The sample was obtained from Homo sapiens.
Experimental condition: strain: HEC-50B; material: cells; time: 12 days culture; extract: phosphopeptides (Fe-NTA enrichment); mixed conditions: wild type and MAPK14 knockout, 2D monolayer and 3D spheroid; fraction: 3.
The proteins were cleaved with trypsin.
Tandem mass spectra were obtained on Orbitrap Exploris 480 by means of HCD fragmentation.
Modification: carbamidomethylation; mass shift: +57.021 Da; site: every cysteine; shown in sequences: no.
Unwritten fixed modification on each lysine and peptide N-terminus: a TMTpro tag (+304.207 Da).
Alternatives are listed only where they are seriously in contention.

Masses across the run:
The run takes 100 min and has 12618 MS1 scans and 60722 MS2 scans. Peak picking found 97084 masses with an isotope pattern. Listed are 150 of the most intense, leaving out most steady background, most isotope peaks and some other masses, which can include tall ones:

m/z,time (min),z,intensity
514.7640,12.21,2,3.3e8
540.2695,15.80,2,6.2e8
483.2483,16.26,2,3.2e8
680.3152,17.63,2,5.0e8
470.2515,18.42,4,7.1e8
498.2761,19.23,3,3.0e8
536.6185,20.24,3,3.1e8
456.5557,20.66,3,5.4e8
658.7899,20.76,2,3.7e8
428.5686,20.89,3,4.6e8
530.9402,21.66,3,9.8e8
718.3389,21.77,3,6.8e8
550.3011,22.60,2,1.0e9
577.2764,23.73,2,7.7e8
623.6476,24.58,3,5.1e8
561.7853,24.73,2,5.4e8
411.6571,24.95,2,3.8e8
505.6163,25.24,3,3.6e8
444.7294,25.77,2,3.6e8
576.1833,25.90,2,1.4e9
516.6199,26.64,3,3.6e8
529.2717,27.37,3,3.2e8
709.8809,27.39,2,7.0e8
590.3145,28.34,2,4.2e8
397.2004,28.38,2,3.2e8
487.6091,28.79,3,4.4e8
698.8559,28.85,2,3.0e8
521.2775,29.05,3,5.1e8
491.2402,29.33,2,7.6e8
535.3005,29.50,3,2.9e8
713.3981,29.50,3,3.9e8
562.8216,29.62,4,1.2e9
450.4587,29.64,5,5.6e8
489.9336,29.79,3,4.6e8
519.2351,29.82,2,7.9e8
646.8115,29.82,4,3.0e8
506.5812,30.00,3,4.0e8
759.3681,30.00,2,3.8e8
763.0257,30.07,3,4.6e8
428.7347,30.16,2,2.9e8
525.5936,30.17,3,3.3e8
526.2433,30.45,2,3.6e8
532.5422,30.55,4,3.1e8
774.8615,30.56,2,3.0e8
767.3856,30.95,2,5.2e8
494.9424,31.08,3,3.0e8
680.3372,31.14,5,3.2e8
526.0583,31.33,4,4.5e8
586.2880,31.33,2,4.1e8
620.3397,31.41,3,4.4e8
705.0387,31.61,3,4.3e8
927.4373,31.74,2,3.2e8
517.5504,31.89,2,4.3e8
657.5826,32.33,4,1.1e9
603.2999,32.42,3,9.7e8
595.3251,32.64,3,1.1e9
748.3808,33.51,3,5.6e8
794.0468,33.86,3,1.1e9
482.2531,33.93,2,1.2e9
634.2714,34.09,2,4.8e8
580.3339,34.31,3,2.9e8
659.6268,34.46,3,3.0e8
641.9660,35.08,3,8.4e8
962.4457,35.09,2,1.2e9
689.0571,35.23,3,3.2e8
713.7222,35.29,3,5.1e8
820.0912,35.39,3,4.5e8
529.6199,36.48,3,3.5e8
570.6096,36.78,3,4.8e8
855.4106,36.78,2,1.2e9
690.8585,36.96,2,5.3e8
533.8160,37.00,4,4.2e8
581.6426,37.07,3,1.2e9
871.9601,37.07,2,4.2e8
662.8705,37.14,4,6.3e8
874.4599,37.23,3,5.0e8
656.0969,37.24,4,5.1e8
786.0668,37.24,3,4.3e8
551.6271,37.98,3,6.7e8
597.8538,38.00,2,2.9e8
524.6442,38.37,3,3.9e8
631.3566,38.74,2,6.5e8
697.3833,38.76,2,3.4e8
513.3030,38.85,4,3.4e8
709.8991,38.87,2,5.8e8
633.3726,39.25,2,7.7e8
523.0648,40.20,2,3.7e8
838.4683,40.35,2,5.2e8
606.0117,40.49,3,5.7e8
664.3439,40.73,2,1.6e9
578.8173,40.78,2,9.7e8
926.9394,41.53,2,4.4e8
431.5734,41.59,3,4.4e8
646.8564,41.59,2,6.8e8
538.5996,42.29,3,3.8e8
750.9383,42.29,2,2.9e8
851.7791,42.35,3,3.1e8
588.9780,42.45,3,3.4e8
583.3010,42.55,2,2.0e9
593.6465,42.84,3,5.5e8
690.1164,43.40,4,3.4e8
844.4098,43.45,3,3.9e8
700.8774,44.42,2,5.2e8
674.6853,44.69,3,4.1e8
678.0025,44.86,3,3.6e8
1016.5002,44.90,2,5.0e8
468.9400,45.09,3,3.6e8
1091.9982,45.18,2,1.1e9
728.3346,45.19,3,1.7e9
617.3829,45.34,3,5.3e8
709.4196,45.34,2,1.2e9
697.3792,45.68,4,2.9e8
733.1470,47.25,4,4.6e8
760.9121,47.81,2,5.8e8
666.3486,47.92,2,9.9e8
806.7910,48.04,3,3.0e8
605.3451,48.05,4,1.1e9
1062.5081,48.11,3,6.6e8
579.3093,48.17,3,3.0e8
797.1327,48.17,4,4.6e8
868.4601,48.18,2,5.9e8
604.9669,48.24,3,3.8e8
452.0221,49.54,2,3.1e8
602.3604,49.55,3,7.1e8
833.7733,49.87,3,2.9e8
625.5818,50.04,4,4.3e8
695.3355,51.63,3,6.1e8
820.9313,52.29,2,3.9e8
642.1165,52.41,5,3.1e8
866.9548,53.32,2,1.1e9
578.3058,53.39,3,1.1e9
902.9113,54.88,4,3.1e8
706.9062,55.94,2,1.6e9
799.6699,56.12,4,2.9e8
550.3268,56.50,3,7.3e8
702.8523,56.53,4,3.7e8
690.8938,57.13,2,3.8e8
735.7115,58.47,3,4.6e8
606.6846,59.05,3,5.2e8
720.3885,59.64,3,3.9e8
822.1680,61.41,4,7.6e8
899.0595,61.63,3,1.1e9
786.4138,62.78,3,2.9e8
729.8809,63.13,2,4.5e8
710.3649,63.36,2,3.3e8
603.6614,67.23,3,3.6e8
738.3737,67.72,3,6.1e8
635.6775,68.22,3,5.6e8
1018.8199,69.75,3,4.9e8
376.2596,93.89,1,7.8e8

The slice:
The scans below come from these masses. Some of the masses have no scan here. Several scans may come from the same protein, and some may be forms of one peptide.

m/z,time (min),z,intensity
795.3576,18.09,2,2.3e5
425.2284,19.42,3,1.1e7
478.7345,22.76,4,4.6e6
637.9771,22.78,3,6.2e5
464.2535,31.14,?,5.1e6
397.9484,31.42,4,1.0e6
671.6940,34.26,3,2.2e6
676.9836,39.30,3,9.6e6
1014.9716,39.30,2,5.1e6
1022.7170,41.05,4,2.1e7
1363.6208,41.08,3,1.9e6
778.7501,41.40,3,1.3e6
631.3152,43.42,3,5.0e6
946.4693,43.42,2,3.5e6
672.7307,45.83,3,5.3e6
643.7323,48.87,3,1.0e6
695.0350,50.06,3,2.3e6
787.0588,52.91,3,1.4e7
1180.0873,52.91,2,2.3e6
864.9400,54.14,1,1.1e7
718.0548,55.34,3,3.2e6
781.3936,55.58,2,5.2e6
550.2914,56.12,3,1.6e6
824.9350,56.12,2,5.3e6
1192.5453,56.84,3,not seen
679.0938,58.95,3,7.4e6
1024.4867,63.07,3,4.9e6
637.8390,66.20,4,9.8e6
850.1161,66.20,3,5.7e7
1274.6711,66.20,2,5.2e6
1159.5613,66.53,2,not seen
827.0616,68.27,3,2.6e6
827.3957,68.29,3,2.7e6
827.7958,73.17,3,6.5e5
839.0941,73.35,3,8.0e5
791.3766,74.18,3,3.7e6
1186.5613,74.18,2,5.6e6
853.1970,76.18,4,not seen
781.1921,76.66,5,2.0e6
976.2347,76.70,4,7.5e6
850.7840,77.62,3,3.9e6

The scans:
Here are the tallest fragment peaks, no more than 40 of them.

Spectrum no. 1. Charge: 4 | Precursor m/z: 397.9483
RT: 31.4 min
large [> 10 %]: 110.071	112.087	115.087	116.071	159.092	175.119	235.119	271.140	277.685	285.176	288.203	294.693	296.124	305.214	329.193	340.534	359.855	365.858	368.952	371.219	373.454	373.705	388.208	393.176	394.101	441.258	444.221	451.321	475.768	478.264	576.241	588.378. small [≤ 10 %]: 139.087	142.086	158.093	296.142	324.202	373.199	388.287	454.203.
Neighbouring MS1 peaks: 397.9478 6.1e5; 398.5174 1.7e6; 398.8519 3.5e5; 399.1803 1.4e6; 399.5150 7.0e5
Sequence: WRPHS(+79.97)PDGPR 0.98
Ions assigned:
ion	m/z
imm. H	110.071
imm. R-NH3	112.087
y1-NH3	158.093
imm. W	159.092
y1	175.119
y5++	271.140
cleaved tag	305.214
b2++	324.202
y3	329.193
precursor-H3PO4++++	373.454
precursor-H3PO4++++ isotope	373.705
b4++	441.258
y4	444.221
b5-H3PO4++	475.768

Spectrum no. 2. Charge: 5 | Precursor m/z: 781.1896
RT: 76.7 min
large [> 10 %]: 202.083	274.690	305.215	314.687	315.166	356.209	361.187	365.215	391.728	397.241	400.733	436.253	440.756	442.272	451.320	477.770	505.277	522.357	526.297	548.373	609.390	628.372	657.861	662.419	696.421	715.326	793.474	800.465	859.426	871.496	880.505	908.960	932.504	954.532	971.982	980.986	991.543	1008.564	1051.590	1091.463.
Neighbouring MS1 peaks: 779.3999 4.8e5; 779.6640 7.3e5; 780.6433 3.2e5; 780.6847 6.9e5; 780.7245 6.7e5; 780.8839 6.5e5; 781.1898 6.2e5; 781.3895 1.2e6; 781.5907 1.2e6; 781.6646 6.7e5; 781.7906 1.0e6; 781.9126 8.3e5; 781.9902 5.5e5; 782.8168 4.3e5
Sequence: HSVTAAT(+79.97)PPPS(+79.97)PTSGESGDLLSNLLQSPSSAK 0.50 or HSVTAAT(+79.97)PPPSPTSGES(+79.97)GDLLSNLLQSPSSAK 0.10 or HSVTAAT(+79.97)PPPSPTS(+79.97)GESGDLLSNLLQSPSSAK 0.10 or HSVTAAT(+79.97)PPPSPTSGESGDLLS(+79.97)NLLQSPSSAK 0.10
Too few site-determining ions to place the modification firmly.
Ions assigned, assuming the first:
ion	m/z
SN internal	202.083
cleaved tag	305.215
b3++	314.687
LSN internal	315.166
b4-H2O++	356.209
b4++	365.215
b5-H2O++	391.728
y5++	397.241
b5++	400.733
b6++	436.253
y6++	440.756
b1	442.272
y1	451.320
b7-H3PO4++	477.770
y2	522.357
b8-H3PO4++	526.297
y3	609.390
b3	628.372
y4	696.421
y5	793.474
b5	800.465
b6	871.496
y6	880.505
b7-H3PO4	954.532
y7-NH3	991.543
y7	1008.564
b8-H3PO4	1051.590

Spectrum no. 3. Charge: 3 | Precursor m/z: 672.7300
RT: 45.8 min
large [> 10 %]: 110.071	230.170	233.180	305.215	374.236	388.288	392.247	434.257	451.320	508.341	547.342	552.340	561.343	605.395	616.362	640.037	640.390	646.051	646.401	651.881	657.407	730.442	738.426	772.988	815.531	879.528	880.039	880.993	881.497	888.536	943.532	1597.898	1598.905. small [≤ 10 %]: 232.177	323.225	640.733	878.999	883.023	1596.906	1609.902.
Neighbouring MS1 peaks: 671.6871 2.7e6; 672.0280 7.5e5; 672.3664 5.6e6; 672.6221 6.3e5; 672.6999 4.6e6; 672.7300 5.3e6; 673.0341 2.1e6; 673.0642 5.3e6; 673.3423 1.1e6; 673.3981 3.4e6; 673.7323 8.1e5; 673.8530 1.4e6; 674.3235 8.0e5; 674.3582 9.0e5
Sequence: S(+79.97)PEAKPLPGK 0.99
Ions assigned:
ion	m/z
cleaved tag	305.215
y1	451.320
y2	508.341
b5-H3PO4++	552.340
y3	605.395
b7-H3PO4++	657.407
PEAK internal	730.442
y9++	772.988
y5	815.531

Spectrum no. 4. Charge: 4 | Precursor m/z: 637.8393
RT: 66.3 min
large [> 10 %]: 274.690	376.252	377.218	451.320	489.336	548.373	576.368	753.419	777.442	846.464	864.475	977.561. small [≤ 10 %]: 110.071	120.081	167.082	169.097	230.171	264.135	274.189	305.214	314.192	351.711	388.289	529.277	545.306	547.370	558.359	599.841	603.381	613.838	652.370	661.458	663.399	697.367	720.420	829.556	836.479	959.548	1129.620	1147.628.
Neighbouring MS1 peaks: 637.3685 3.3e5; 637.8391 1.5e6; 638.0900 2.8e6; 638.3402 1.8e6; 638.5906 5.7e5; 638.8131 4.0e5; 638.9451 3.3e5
Sequence: ALSSGGSITS(+79.97)PPLS(+79.97)PALPK 0.90 or ALSSGGSIT(+79.97)SPPLS(+79.97)PALPK 0.05
Too few site-determining ions to place the modification firmly.
Ions assigned, assuming the first:
ion	m/z
PA internal	169.097
y2++	274.690
cleaved tag	305.214
b1	376.252
y1	451.320
b2	489.336
y2	548.373
b3-H2O	558.359
b3	576.368
y9-H3PO4++	603.381
y9++	652.370
y3	661.458
b4	663.399
b5	720.420
b6	777.442
a7	836.479
b7-H2O	846.464
b7	864.475
b8-H2O	959.548
b8	977.561
b10-H3PO4	1147.628

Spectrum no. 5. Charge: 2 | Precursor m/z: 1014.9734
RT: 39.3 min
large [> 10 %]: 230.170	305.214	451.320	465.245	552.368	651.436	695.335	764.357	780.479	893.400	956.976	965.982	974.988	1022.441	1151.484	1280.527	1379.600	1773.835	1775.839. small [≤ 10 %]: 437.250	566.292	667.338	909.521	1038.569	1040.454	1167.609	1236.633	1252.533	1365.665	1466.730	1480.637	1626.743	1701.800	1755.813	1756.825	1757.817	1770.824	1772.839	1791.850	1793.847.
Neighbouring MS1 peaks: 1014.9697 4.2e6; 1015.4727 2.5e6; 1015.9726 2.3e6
Sequence: CTES(+79.97)EEEEVTK 0.99
Ions assigned:
ion	m/z
cleaved tag	305.214
a1	437.250
y1	451.320
b1	465.245
y2	552.368
b2	566.292
y3	651.436
a3	667.338
b3	695.335
b4-H3PO4	764.357
y4	780.479
b5-H3PO4	893.400
y5	909.521
precursor-H3PO4++	965.982
b6-H3PO4	1022.441
y6	1038.569
b7-H3PO4	1151.484
y7	1167.609
y8-H3PO4	1236.633
b8-H3PO4	1280.527
y9-H3PO4	1365.665
b9-H3PO4	1379.600
y10-H3PO4	1466.730
b10-H3PO4	1480.637

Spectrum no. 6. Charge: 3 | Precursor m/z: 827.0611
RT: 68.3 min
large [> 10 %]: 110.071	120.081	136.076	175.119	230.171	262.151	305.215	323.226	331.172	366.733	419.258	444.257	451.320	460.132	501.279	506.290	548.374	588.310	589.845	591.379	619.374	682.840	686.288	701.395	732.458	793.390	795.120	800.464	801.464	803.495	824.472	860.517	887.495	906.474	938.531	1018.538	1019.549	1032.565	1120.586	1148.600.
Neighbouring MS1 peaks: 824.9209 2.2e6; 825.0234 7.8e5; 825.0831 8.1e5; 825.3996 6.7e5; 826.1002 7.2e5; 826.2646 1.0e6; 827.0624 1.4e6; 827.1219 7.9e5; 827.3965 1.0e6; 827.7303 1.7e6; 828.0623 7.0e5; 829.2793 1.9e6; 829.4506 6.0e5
Sequence: NSLLAGGDDDTMSVISGIS(+79.97)SR 0.90 or NSLLAGGDDDTMSVISGISS(+79.97)R 0.10
Too few site-determining ions to place the modification firmly.
Ions assigned, assuming the first:
ion	m/z
y1	175.119
y2	262.151
cleaved tag	305.215
y3-H3PO4	331.172
b1	419.258
y4-H3PO4	444.257
y5-H3PO4	501.279
b2	506.290
y6-H3PO4	588.310
a3	591.379
b3	619.374
y6	686.288
y7-H3PO4	701.395
b4	732.458
y8-H3PO4	800.464
b5	803.495
b6	860.517
y9-H3PO4	887.495
y10-H3PO4	1018.538
b8	1032.565

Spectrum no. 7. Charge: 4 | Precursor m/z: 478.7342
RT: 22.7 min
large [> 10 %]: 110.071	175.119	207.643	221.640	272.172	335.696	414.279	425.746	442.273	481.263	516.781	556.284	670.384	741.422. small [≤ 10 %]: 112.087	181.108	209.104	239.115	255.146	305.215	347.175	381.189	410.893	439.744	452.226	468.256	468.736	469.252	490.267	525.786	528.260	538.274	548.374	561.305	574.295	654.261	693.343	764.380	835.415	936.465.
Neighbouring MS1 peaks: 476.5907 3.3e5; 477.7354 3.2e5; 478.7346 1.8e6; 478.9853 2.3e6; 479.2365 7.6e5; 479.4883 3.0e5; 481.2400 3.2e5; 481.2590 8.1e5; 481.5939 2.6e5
Sequence: HLDAHTAAHSQS(+79.97)PR 0.98
Ions assigned:
ion	m/z
imm. H	110.071
imm. R-NH3	112.087
y1	175.119
AH-CO internal	181.108
AH internal	209.104
b1++	221.640
HT internal	239.115
y2-NH3	255.146
y2	272.172
cleaved tag	305.215
b3++	335.696
y6-H3PO4++	347.175
AHTA internal	381.189
a1	414.279
b5++	439.744
b1	442.273
y9-H3PO4++	468.736
y4-H3PO4	469.252
b6-H2O++	481.263
b6++	490.267
b7-H2O++	516.781
b7++	525.786
y5-H3PO4	556.284
b8++	561.305
y5	654.261
b3	670.384
y6-H3PO4	693.343
b4	741.422
y7-H3PO4	764.380
y8-H3PO4	835.415
y9-H3PO4	936.465

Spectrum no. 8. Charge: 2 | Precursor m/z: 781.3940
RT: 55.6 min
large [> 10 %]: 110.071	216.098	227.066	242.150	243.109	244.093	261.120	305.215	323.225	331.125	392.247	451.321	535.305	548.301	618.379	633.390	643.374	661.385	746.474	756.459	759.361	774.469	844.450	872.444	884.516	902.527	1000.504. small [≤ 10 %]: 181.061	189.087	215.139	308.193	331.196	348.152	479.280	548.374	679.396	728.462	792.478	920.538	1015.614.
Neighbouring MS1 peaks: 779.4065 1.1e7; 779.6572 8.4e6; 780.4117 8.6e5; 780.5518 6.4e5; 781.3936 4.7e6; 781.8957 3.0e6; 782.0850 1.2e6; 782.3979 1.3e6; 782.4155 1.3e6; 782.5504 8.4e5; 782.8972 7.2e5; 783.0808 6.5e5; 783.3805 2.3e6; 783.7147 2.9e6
Sequence: SSS(+79.97)LIQLTSQN 0.95
Ions assigned:
ion	m/z
TS internal	189.087
LT internal	215.139
SQ internal	216.098
IQ internal	242.150
y2-H2O	243.109
y2-NH3	244.093
y2	261.120
cleaved tag	305.215
y3-NH3	331.125
y3	348.152
b1	392.247
b2	479.280
b3-H3PO4	548.301
b4-H3PO4	661.385
b4	759.361
b5-H3PO4	774.469
a5	844.450
b5	872.444
b6-H3PO4	902.527
b6	1000.504
b7-H3PO4	1015.614

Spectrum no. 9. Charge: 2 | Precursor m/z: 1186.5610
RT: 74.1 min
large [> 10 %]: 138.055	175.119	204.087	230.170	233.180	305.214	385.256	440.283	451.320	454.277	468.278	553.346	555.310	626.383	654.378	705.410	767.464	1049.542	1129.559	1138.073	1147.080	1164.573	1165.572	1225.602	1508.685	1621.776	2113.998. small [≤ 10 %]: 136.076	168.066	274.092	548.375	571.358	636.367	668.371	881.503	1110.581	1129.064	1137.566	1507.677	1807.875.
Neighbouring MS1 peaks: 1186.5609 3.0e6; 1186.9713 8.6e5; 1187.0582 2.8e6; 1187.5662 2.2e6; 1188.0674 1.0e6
Sequence: YSVLNNDDYFADVS(+79.97)PLR 0.99
Ions assigned:
ion	m/z
imm. Y	136.076
y1	175.119
cleaved tag	305.214
y3	385.256
a1	440.283
y4-H3PO4	454.277
b1	468.278
y5-H3PO4	553.346
b2	555.310
a3	626.383
b3-H2O	636.367
b3	654.378
y6-H3PO4	668.371
b4	767.464
b5	881.503
y9-H3PO4	1049.542
b7	1110.581
precursor-H3PO4++	1137.566
y10-H3PO4	1164.573
y10-H3PO4 isotope	1165.572
b8	1225.602
y13-H3PO4	1507.677
y13-H3PO4 isotope	1508.685

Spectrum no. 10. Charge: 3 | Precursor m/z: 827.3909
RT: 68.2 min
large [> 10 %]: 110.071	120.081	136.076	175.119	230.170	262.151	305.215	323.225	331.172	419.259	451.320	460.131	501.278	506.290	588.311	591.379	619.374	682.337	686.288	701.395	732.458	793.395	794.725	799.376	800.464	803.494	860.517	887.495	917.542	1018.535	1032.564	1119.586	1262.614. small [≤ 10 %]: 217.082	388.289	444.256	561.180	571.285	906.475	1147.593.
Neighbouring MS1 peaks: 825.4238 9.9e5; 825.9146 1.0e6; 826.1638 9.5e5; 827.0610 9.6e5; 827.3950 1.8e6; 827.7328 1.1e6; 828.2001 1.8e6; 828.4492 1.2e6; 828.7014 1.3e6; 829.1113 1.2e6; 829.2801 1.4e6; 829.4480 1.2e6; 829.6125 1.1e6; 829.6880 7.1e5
Sequence: NSLLAGGDDDTMSVISGIS(+79.97)SR with an M+1 precursor 0.75 or NSLLAGGDDDTMSVISGISS(+79.97)R with an M+1 precursor 0.15
Too few site-determining ions to place the modification firmly.
Ions assigned, assuming the first:
ion	m/z
y1	175.119
DT internal	217.082
y2	262.151
cleaved tag	305.215
y3-H3PO4	331.172
b1	419.259
y4-H3PO4	444.256
y5-H3PO4	501.278
b2	506.290
y6-H3PO4	588.311
a3	591.379
b3	619.374
y6	686.288
y7-H3PO4	701.395
b4	732.458
y7	799.376
y8-H3PO4	800.464
b5	803.494
b6	860.517
y9-H3PO4	887.495
b7	917.542
y10-H3PO4	1018.535
b8	1032.564
y11-H3PO4	1119.586
b9	1147.593
b10	1262.614

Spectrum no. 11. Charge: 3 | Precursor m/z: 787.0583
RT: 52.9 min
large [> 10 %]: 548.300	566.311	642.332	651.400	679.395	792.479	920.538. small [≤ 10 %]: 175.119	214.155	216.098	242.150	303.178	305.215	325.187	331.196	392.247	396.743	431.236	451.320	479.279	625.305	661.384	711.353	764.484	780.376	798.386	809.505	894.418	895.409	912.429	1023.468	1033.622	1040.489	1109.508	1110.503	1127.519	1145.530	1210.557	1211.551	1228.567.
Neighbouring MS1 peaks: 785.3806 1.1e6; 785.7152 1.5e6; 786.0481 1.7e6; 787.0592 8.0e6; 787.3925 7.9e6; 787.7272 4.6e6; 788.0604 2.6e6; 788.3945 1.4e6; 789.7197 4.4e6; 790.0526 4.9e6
Sequence: SSSLIQLTSQNSS(+79.97)PNQQR 0.95
Ions assigned:
ion	m/z
y1	175.119
IQ-CO internal	214.155
SQ internal	216.098
IQ internal	242.150
y2	303.178
cleaved tag	305.215
b1	392.247
y3	431.236
b2	479.279
b3-H2O	548.300
b3	566.311
y5-NH3	625.305
y5	642.332
a4	651.400
b4-H2O	661.384
b4	679.395
y6-H3PO4	711.353
a5	764.484
b5	792.479
y7-H3PO4	798.386
y8-H3PO4	912.429
b6	920.538
b7	1033.622
y9-H3PO4	1040.489
y10-H3PO4	1127.519
y11-H3PO4	1228.567

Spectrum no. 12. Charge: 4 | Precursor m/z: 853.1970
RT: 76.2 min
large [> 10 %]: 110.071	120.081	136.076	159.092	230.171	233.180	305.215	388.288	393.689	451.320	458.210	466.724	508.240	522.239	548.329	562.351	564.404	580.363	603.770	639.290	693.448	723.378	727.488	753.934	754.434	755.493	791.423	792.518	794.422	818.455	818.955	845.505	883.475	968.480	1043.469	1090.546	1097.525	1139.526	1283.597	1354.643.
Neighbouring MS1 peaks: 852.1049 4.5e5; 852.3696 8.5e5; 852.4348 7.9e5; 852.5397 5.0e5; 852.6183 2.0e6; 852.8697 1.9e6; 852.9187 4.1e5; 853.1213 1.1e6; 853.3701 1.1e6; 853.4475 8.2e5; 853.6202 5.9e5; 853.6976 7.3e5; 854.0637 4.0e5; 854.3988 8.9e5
Sequence: SGVAGDPWKEET(+79.97)DTDLEVVLEK 0.45 or SGVAGDPWKEETDT(+79.97)DLEVVLEK 0.40
Too few site-determining ions to place the modification firmly.
Ions assigned, assuming the first:
ion	m/z
imm. W	159.092
cleaved tag	305.215
y1	451.320
y2-H2O	562.351
y2	580.363
y3	693.448
b9++	753.934
b9++ isotope	754.434
b6	791.423
y4	792.518
b10++	818.455
b10++ isotope	818.955

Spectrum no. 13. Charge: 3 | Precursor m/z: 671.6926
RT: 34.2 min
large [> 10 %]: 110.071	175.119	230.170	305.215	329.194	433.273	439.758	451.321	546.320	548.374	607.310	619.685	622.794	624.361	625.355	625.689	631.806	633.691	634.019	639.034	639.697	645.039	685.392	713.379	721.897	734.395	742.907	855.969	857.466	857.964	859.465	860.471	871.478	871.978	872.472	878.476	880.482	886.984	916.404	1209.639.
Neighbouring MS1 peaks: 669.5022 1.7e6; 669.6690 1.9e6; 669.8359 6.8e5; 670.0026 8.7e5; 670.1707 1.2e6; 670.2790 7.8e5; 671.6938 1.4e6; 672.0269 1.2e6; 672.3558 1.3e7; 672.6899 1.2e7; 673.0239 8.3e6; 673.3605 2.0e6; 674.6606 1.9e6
Sequence: GTT(+79.97)PPRSPEASPK 0.75 or GT(+79.97)TPPRSPEASPK 0.10
Too few site-determining ions to place the modification firmly.
Ions assigned, assuming the first:
ion	m/z
cleaved tag	305.215
y1	451.321
b3-H3PO4	546.320
y2	548.374
precursor-H3PO4+++	639.034
y10++	685.392
b9-H3PO4	1209.639

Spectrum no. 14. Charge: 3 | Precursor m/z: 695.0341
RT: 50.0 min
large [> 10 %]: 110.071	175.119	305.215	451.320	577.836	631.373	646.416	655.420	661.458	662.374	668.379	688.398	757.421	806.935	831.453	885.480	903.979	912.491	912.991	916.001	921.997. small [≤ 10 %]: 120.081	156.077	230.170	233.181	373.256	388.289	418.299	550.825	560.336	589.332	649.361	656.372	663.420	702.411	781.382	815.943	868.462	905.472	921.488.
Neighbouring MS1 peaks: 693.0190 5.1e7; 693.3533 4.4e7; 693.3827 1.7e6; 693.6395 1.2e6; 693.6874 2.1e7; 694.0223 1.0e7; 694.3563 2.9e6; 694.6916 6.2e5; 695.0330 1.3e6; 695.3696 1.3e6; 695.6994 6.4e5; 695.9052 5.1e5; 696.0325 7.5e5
Sequence: PGTAAELRQS(+79.97)VSEVVR 0.99
Ions assigned:
ion	m/z
y1	175.119
cleaved tag	305.215
y3	373.256
b8++	550.825
b3	560.336
y10-H3PO4++	577.836
y5	589.332
b4	631.373
b10-H3PO4++	649.361
precursor-H3PO4+++	662.374
y6	688.398
b5	702.411
y7-H3PO4	757.421
b13-H3PO4++	806.935
b6	831.453
y8-H3PO4	885.480

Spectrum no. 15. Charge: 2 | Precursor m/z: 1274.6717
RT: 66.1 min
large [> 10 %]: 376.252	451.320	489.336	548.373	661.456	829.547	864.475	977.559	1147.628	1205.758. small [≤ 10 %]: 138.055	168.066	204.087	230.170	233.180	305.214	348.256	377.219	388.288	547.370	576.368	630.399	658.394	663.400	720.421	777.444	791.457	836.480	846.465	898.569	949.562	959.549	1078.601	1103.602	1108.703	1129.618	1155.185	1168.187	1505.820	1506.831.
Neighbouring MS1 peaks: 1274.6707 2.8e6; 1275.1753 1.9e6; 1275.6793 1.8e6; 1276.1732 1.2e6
The same neutral mass as scan 4, in a different charge state and at about the same time. Shared peaks include scan 4's b4, b5, b6, b7, b8, y1, y2 and y3.
Sequence: ALSSGGSITS(+79.97)PPLS(+79.97)PALPK 0.99
Ions assigned:
ion	m/z
cleaved tag	305.214
a1	348.256
b1	376.252
y1	451.320
b2	489.336
y2	548.373
b3	576.368
y3	661.456
b4	663.400
b5	720.421
b6	777.444
y5	829.547
a7	836.480
b7-H2O	846.465
b7	864.475
y6-H3PO4	898.569
a8	949.562
b8-H2O	959.549
b8	977.559
b9	1078.601
y8-H3PO4	1108.703
b10-H3PO4	1147.628
y9-H3PO4	1205.758

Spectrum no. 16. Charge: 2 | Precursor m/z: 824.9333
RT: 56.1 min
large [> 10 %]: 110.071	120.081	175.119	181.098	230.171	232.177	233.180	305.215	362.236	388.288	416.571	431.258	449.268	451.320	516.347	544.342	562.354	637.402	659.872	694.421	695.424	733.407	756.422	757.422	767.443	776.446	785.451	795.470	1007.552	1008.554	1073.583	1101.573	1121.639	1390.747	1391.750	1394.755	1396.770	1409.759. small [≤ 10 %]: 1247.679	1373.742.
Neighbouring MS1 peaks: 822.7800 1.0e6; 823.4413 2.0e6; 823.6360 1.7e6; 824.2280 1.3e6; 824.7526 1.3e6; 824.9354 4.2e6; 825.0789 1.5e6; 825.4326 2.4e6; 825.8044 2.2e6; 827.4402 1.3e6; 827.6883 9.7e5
Sequence: GS(+79.97)LPDTGWK 0.99
Ions assigned:
ion	m/z
cleaved tag	305.215
b1	362.236
b2-H3PO4	431.258
y1	451.320
b3-H3PO4	544.342
y2	637.402
y3	694.421
b5-H3PO4	756.422
y4	795.470
y6	1007.552

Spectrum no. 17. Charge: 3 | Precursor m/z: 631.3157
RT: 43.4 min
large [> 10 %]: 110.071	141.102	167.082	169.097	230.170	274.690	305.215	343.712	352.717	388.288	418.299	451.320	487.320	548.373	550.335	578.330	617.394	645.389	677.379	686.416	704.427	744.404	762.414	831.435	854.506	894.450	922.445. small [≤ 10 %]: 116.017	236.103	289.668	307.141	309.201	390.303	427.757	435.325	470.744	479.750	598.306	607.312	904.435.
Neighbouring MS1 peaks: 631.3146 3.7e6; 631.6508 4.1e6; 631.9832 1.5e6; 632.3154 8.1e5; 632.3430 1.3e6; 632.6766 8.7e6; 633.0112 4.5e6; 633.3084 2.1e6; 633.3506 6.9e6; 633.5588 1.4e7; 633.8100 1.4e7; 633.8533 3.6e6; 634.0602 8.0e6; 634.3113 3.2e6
Sequence: LCPSCPASS(+79.97)PK 0.98
Ions assigned:
ion	m/z
PA-CO internal	141.102
PA internal	169.097
y2++	274.690
cleaved tag	305.215
y3-H3PO4++	309.201
y4-H3PO4++	352.717
a1	390.303
b1	418.299
y1	451.320
y2	548.373
a2	550.335
b2	578.330
y3-H3PO4	617.394
y4-H3PO4	704.427
b4-H2O	744.404
b4	762.414
a5	894.450
b5-H2O	904.435
b5	922.445

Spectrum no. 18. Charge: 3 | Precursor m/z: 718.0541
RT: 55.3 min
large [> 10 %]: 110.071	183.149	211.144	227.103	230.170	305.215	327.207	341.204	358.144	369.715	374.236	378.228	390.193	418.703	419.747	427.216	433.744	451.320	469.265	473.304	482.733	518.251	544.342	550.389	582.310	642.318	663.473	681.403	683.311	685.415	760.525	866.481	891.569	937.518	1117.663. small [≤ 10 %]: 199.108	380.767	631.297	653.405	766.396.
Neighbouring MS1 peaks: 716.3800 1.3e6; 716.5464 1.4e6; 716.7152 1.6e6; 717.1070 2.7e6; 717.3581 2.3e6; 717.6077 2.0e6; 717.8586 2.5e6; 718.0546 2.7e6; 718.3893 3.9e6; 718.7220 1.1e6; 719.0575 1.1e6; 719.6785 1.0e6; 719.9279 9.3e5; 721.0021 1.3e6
Sequence: S(+79.97)VAHGQAPEMPLVK 0.99
Ions assigned:
ion	m/z
imm. H	110.071
PL-CO internal	183.149
PE-CO internal	199.108
PL internal	211.144
PE internal	227.103
cleaved tag	305.215
b4-H3PO4++	341.204
PEM internal	358.144
b5-H3PO4++	369.715
y4++	380.767
b4++	390.193
b5++	418.703
b6-H3PO4++	433.744
y1	451.320
b7-H3PO4++	469.265
b2-H3PO4	473.304
b6++	482.733
b7++	518.251
b3-H3PO4	544.342
y2	550.389
b9-H3PO4++	582.310
b9++	631.297
b3	642.318
y3	663.473
b4-H3PO4	681.403
y4	760.525
b6-H3PO4	866.481
y5	891.569
b7-H3PO4	937.518
y7	1117.663

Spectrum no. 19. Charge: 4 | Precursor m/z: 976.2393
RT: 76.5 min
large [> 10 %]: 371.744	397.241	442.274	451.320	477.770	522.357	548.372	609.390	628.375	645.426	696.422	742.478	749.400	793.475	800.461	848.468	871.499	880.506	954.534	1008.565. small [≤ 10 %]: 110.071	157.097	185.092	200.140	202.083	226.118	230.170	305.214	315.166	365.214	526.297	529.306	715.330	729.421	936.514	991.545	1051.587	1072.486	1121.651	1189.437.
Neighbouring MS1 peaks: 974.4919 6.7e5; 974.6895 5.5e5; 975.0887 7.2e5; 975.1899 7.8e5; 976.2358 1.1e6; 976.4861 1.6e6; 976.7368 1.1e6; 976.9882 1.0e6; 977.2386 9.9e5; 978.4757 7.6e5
Sequence: HSVTAAT(+79.97)PPPS(+79.97)PTSGESGDLLSNLLQSPSSAK 0.55 or HSVTAAT(+79.97)PPPSPTSGES(+79.97)GDLLSNLLQSPSSAK 0.15 or HSVTAAT(+79.97)PPPSPTS(+79.97)GESGDLLSNLLQSPSSAK 0.15 or HSVTAAT(+79.97)PPPSPTSGESGDLLS(+79.97)NLLQSPSSAK 0.10
Too few site-determining ions to place the modification firmly.
Ions assigned, assuming the first:
ion	m/z
imm. H	110.071
SP-CO internal	157.097
SP internal	185.092
SN internal	202.083
cleaved tag	305.214
LSN internal	315.166
b4++	365.214
y5++	397.241
b1	442.274
y1	451.320
b7-H3PO4++	477.770
y2	522.357
b8-H3PO4++	526.297
b2	529.306
y3	609.390
b3	628.375
y4	696.422
b4	729.421
y5	793.475
b5	800.461
b6	871.499
y6	880.506
b7-H3PO4	954.534
y7-NH3	991.545
y7	1008.565
b8-H3PO4	1051.587
y8	1121.651

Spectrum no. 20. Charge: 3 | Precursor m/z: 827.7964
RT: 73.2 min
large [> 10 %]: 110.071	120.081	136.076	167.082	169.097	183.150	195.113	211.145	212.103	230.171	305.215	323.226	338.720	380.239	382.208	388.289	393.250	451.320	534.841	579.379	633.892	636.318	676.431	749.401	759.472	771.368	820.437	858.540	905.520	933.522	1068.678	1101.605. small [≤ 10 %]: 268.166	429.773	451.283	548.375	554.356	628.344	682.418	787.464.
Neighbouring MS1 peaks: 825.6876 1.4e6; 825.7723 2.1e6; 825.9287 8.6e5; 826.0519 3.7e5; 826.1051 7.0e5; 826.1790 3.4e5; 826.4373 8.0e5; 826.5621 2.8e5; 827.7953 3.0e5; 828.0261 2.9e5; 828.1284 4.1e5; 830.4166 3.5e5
Sequence: DESLALPAVNPLVT(+79.97)PQK with an M+1 precursor 0.98
Ions assigned:
ion	m/z
PA internal	169.097
LP-CO internal	183.150
LP internal	211.145
NP internal	212.103
PAV internal	268.166
cleaved tag	305.215
y3++	338.720
y4-H3PO4++	380.239
PAVN internal	382.208
y5-H3PO4++	429.773
y1	451.320
y7-H3PO4++	534.841
y2	579.379
b3	636.318
y3	676.431
b4	749.401
y4-H3PO4	759.472
b5	820.437
y5-H3PO4	858.540
b6	933.522
y7-H3PO4	1068.678
b8	1101.605

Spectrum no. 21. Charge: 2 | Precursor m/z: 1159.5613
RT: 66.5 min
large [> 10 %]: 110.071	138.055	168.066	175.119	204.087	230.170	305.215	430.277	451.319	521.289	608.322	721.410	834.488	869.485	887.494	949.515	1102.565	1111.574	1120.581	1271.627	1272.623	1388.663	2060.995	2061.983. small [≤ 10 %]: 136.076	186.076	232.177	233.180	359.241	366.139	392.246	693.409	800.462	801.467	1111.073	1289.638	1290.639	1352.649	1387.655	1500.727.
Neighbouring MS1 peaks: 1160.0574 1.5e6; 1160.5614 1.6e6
Sequence: SESLIDAS(+79.97)EDSQLEAAIR 0.60 or SESLIDASEDS(+79.97)QLEAAIR 0.40
Too few site-determining ions to place the modification firmly.
Ions assigned, assuming the first:
ion	m/z
y1	175.119
cleaved tag	305.215
y3	359.241
b1	392.246
y4	430.277
b2	521.289
b3	608.322
a4	693.409
b4	721.410
y7	800.462
b5	834.488
y8-H2O	869.485
y8	887.494
b6	949.515
y12-H3PO4	1271.627

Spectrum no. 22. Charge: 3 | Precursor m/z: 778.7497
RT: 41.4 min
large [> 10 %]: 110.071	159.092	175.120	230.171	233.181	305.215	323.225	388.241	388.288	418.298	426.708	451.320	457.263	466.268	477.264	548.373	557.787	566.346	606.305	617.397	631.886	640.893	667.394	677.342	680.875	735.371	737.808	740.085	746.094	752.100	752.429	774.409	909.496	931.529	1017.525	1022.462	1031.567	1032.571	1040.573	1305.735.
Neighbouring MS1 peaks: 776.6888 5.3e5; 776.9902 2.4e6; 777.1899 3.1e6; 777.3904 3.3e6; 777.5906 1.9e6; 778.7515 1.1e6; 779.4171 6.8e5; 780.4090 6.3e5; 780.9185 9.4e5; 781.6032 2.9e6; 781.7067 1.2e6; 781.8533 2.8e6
Sequence: IGSGRSS(+79.97)PVTVNQTDK 0.75 or IGSGRS(+79.97)SPVTVNQTDK 0.10
Too few site-determining ions to place the modification firmly.
Ions assigned, assuming the first:
ion	m/z
cleaved tag	305.215
b5++	388.241
b1	418.298
y1	451.320
b7-H3PO4++	466.268
y2	566.346
y3	667.394
precursor-H3PO4+++	746.094
y5	909.496
b7-H3PO4	931.529
y9	1305.735

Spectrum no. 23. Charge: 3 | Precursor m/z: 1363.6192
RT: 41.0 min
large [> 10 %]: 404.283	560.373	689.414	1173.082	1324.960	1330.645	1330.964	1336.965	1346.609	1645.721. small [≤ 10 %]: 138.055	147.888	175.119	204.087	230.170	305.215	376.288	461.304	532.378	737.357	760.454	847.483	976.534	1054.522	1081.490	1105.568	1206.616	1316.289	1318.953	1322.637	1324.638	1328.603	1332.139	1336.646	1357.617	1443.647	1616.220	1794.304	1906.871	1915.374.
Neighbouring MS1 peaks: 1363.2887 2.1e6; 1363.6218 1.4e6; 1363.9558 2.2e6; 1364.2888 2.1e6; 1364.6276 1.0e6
Sequence: VGVEASEETPQTSSSSARPGT(+79.97)PSDHQSQEASQFER with an M+1 precursor 0.75
Ions assigned:
ion	m/z
y1	175.119
cleaved tag	305.215
a1	376.288
b1	404.283
b2	461.304
a3	532.378
b3	560.373
b4	689.414
y6	737.357
b5	760.454
b6	847.483
b7	976.534
b18++	1054.522
y9	1081.490
b8	1105.568
b21-H3PO4++	1173.082
b9	1206.616
b24-H3PO4++	1322.637
y11-H2O	1328.603
y11	1346.609
precursor-NH3+++	1357.617
y14	1645.721

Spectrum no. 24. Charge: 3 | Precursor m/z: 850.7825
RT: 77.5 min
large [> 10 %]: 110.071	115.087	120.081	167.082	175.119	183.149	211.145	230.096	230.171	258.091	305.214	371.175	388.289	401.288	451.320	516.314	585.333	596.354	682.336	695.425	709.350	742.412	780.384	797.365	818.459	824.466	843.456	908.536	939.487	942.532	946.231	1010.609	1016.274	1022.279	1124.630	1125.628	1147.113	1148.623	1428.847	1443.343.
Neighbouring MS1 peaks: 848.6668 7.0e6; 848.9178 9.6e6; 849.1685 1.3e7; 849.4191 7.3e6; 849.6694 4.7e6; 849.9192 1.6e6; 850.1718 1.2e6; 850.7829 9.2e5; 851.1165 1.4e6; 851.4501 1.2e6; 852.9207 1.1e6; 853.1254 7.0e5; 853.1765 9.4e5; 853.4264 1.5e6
Sequence: FDDDKVS(+79.97)IVTPEDILR 0.98
Ions assigned:
ion	m/z
imm. F	120.081
y1	175.119
cleaved tag	305.214
y3	401.288
y4	516.314
b3	682.336
y6	742.412
b4	797.365
y7	843.456
y8	942.532
y10-H3PO4	1124.630
y10-H3PO4 isotope	1125.628

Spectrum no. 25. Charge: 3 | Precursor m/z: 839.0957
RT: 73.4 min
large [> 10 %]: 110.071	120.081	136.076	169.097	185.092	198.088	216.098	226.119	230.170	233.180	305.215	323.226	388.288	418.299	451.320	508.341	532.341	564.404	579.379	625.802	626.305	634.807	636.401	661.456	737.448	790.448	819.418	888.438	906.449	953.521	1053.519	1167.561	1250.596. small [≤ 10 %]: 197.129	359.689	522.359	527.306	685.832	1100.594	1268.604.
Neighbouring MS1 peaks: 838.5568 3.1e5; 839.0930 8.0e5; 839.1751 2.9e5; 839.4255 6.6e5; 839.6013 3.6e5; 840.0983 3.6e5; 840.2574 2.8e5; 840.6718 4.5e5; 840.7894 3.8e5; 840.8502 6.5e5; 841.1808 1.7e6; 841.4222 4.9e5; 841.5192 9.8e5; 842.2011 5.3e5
Sequence: unidentified

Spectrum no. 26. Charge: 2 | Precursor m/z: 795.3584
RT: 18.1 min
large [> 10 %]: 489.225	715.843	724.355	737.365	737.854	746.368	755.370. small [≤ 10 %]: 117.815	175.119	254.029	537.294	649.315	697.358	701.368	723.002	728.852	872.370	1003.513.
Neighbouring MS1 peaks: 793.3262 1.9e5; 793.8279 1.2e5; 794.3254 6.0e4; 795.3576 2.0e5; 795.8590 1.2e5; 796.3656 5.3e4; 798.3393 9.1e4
Sequence: not identified

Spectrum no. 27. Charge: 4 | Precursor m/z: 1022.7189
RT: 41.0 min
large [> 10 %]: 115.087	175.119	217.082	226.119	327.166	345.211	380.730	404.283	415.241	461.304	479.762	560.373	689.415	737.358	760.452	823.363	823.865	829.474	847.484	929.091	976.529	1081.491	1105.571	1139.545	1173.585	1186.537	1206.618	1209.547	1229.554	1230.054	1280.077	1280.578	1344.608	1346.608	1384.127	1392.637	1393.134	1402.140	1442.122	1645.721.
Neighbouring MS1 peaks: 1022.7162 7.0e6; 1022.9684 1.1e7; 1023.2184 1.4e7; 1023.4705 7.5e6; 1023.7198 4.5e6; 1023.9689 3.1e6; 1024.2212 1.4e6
Sequence: VGVEASEETPQTSSSSARPGT(+79.97)PSDHQSQEASQFER 0.40 or VGVEASEETPQTSS(+79.97)SSARPGTPSDHQSQEASQFER 0.15 or VGVEASEETPQTS(+79.97)SSSARPGTPSDHQSQEASQFER 0.15 or VGVEASEETPQTSSS(+79.97)SARPGTPSDHQSQEASQFER 0.15
Too few site-determining ions to place the modification firmly.
Ions assigned, assuming the first:
ion	m/z
y1	175.119
SE internal	217.082
y3++	226.119
TPQ internal	327.166
b1	404.283
b2	461.304
b3	560.373
b4	689.415
y6	737.358
b5	760.452
y14++	823.363
y14++ isotope	823.865
b6-H2O	829.474
b6	847.484
b7	976.529
y9	1081.491
b8	1105.571
b9	1206.618
y10	1209.547
y23-H3PO4++	1229.554
y23-H3PO4++ isotope	1230.054
y24-H3PO4++	1280.077
y24-H3PO4++ isotope	1280.578
y11	1346.608
y26-H3PO4++	1392.637
y26-H3PO4++ isotope	1393.134
y14	1645.721

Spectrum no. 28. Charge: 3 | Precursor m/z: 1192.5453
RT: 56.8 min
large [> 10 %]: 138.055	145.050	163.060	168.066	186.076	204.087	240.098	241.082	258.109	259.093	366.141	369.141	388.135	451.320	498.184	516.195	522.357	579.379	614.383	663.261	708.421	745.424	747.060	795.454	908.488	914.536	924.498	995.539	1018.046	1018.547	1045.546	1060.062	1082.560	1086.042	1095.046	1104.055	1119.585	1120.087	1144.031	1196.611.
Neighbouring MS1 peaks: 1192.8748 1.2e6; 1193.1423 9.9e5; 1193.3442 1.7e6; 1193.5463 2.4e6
Sequence: DLN(+1540.53)ETIHYMYK 0.90
Ions assigned:
ion	m/z
oxonium HexNAc fragment	138.055
oxonium HexNAc-2H2O	168.066
oxonium HexNAc-H2O	186.076
oxonium HexNAc	204.087
oxonium HexHexNAc	366.141
y1	451.320
y2	614.383
y3	745.424
y4	908.488
Y0++	1018.046
Y0++ isotope	1018.547
y5	1045.546
Y1++	1119.585
Y1++ isotope	1120.087

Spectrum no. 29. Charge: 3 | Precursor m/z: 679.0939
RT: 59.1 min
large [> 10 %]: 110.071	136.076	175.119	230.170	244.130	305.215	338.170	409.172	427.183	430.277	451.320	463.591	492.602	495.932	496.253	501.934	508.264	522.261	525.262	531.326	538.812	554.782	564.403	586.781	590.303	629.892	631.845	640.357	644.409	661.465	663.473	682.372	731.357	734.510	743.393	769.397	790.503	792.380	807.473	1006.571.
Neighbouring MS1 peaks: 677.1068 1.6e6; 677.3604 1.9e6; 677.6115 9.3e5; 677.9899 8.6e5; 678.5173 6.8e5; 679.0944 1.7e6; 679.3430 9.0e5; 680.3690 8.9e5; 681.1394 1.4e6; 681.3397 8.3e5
Sequence: no peptide assigned

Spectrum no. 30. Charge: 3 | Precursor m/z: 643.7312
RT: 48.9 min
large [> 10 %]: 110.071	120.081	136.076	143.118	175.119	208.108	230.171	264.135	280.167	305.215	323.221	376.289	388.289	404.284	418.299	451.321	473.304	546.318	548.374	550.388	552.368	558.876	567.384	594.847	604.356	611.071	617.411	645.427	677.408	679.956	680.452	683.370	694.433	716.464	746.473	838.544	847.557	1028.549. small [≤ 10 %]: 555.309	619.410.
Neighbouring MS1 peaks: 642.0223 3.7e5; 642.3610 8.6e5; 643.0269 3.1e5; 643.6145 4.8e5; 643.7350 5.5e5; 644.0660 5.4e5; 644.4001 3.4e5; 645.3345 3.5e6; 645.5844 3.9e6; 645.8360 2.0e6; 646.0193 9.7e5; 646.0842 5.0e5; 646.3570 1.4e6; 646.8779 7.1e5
Sequence: VS(+79.97)PKLAPPK 0.95
Ions assigned:
ion	m/z
cleaved tag	305.215
y3++	323.221
a1	376.289
b1	404.284
y1	451.321
b2-H3PO4	473.304
y2	548.374
precursor-H3PO4+++	611.071
y3	645.427
y7++	679.956
y7++ isotope	680.452
y4	716.464

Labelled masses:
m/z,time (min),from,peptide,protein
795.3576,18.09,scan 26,unlabelled,-
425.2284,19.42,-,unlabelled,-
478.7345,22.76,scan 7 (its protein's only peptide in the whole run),HLDAHTAAHSQS(+79.97)PR,SUN1 (rests on one peptide)
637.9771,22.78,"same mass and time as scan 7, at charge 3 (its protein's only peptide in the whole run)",HLDAHTAAHSQS(+79.97)PR,SUN1 (rests on one peptide)
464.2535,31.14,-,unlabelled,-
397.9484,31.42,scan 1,WRPHS(+79.97)PDGPR,GIGYF2
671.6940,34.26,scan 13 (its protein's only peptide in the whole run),GTT(+79.97)PPRSPEASPK (site uncertain),JPH1 (rests on one peptide)
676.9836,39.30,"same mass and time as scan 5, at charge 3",CTES(+79.97)EEEEVTK,USP14
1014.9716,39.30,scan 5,CTES(+79.97)EEEEVTK,USP14
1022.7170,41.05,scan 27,VGVEASEETPQTSSSSARPGT(+79.97)PSDHQSQEASQFER (site uncertain),GIGYF2
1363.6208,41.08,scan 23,VGVEASEETPQTSSSSARPGT(+79.97)PSDHQSQEASQFER with an M+1 precursor (uncertain),"GIGYF2, if the peptide is right"
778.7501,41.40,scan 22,IGSGRSS(+79.97)PVTVNQTDK (site uncertain),NAV3
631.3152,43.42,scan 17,LCPSCPASS(+79.97)PK,IRS2
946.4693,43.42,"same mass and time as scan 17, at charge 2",LCPSCPASS(+79.97)PK,IRS2
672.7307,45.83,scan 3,S(+79.97)PEAKPLPGK,NOP2
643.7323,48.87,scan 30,VS(+79.97)PKLAPPK,NAV3
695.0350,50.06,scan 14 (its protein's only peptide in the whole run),PGTAAELRQS(+79.97)VSEVVR,DOCK9 (rests on one peptide)
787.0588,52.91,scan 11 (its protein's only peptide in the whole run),SSSLIQLTSQNSS(+79.97)PNQQR,CPSF4 (rests on one peptide)
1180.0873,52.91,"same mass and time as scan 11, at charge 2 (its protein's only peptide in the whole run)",SSSLIQLTSQNSS(+79.97)PNQQR,CPSF4 (rests on one peptide)
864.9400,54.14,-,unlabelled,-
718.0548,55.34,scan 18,S(+79.97)VAHGQAPEMPLVK,KNOP1
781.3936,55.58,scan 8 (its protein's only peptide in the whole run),SSS(+79.97)LIQLTSQN,CPSF4 (rests on one peptide)
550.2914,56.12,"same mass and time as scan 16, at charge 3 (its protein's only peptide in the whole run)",GS(+79.97)LPDTGWK,LRP4 (rests on one peptide)
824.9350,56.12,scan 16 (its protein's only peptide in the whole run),GS(+79.97)LPDTGWK,LRP4 (rests on one peptide)
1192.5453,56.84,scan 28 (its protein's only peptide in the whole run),DLN(+1540.53)ETIHYMYK,LGMN (rests on one peptide)
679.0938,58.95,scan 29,unlabelled,-
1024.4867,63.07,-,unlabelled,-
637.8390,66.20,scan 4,ALSSGGSITS(+79.97)PPLS(+79.97)PALPK (site uncertain),GIGYF2
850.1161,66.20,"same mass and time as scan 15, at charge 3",ALSSGGSITS(+79.97)PPLS(+79.97)PALPK,GIGYF2
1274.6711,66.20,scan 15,ALSSGGSITS(+79.97)PPLS(+79.97)PALPK,GIGYF2
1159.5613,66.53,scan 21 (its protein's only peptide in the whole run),SESLIDAS(+79.97)EDSQLEAAIR (site uncertain),UBXN7 (rests on one peptide)
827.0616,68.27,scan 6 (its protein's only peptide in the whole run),NSLLAGGDDDTMSVISGIS(+79.97)SR (site uncertain),STAG2 (rests on one peptide)
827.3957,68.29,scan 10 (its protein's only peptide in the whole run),NSLLAGGDDDTMSVISGIS(+79.97)SR with an M+1 precursor (site uncertain),STAG2 (rests on one peptide)
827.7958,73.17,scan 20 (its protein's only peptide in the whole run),DESLALPAVNPLVT(+79.97)PQK with an M+1 precursor,DOCK9 (rests on one peptide)
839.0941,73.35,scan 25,unlabelled,-
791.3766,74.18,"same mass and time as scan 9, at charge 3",YSVLNNDDYFADVS(+79.97)PLR,KNOP1
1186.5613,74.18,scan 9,YSVLNNDDYFADVS(+79.97)PLR,KNOP1
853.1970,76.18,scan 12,SGVAGDPWKEET(+79.97)DTDLEVVLEK (site uncertain),KNOP1
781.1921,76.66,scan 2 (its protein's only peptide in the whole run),HSVTAAT(+79.97)PPPS(+79.97)PTSGESGDLLSNLLQSPSSAK (site uncertain),XPO6 (rests on one peptide)
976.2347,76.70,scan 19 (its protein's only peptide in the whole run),HSVTAAT(+79.97)PPPS(+79.97)PTSGESGDLLSNLLQSPSSAK (site uncertain),XPO6 (rests on one peptide)
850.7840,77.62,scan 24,FDDDKVS(+79.97)IVTPEDILR,USP14

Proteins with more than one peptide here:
- Scans 1, 4, 15 and 27: 3 peptides of GRB10-interacting GYF protein 2 (GIGYF2, Q6Y7W6). These scans cover residues 17-35, 232-241 and 362-396 of its 1299 residues. Scan 23 may belong here too.
- Scans 5 and 24: 2 peptides of Ubiquitin carboxyl-terminal hydrolase 14 (USP14, P54578). These scans cover residues 257-267 and 450-465 of its 494 residues.
- Scans 8 and 11: 2 peptides of Cleavage and polyadenylation specificity factor subunit 4 (CPSF4, O95639). These scans cover residues 200-217 of its 269 residues.
- Scans 9, 12 and 18: 3 peptides of Lysine-rich nucleolar protein 1 (KNOP1, Q1ED39). These scans cover residues 29-45, 52-65 and 297-318 of its 458 residues.
- Scans 14 and 20: 2 peptides of Dedicator of cytokinesis protein 9 (DOCK9, Q9BZ29). These scans cover residues 23-38 and 1198-1214 of its 2069 residues.
- Scans 22 and 30: 2 peptides of Neuron navigator 3 (NAV3, Q8IVL0). These scans cover residues 442-450 and 1184-1199 of its 2385 residues.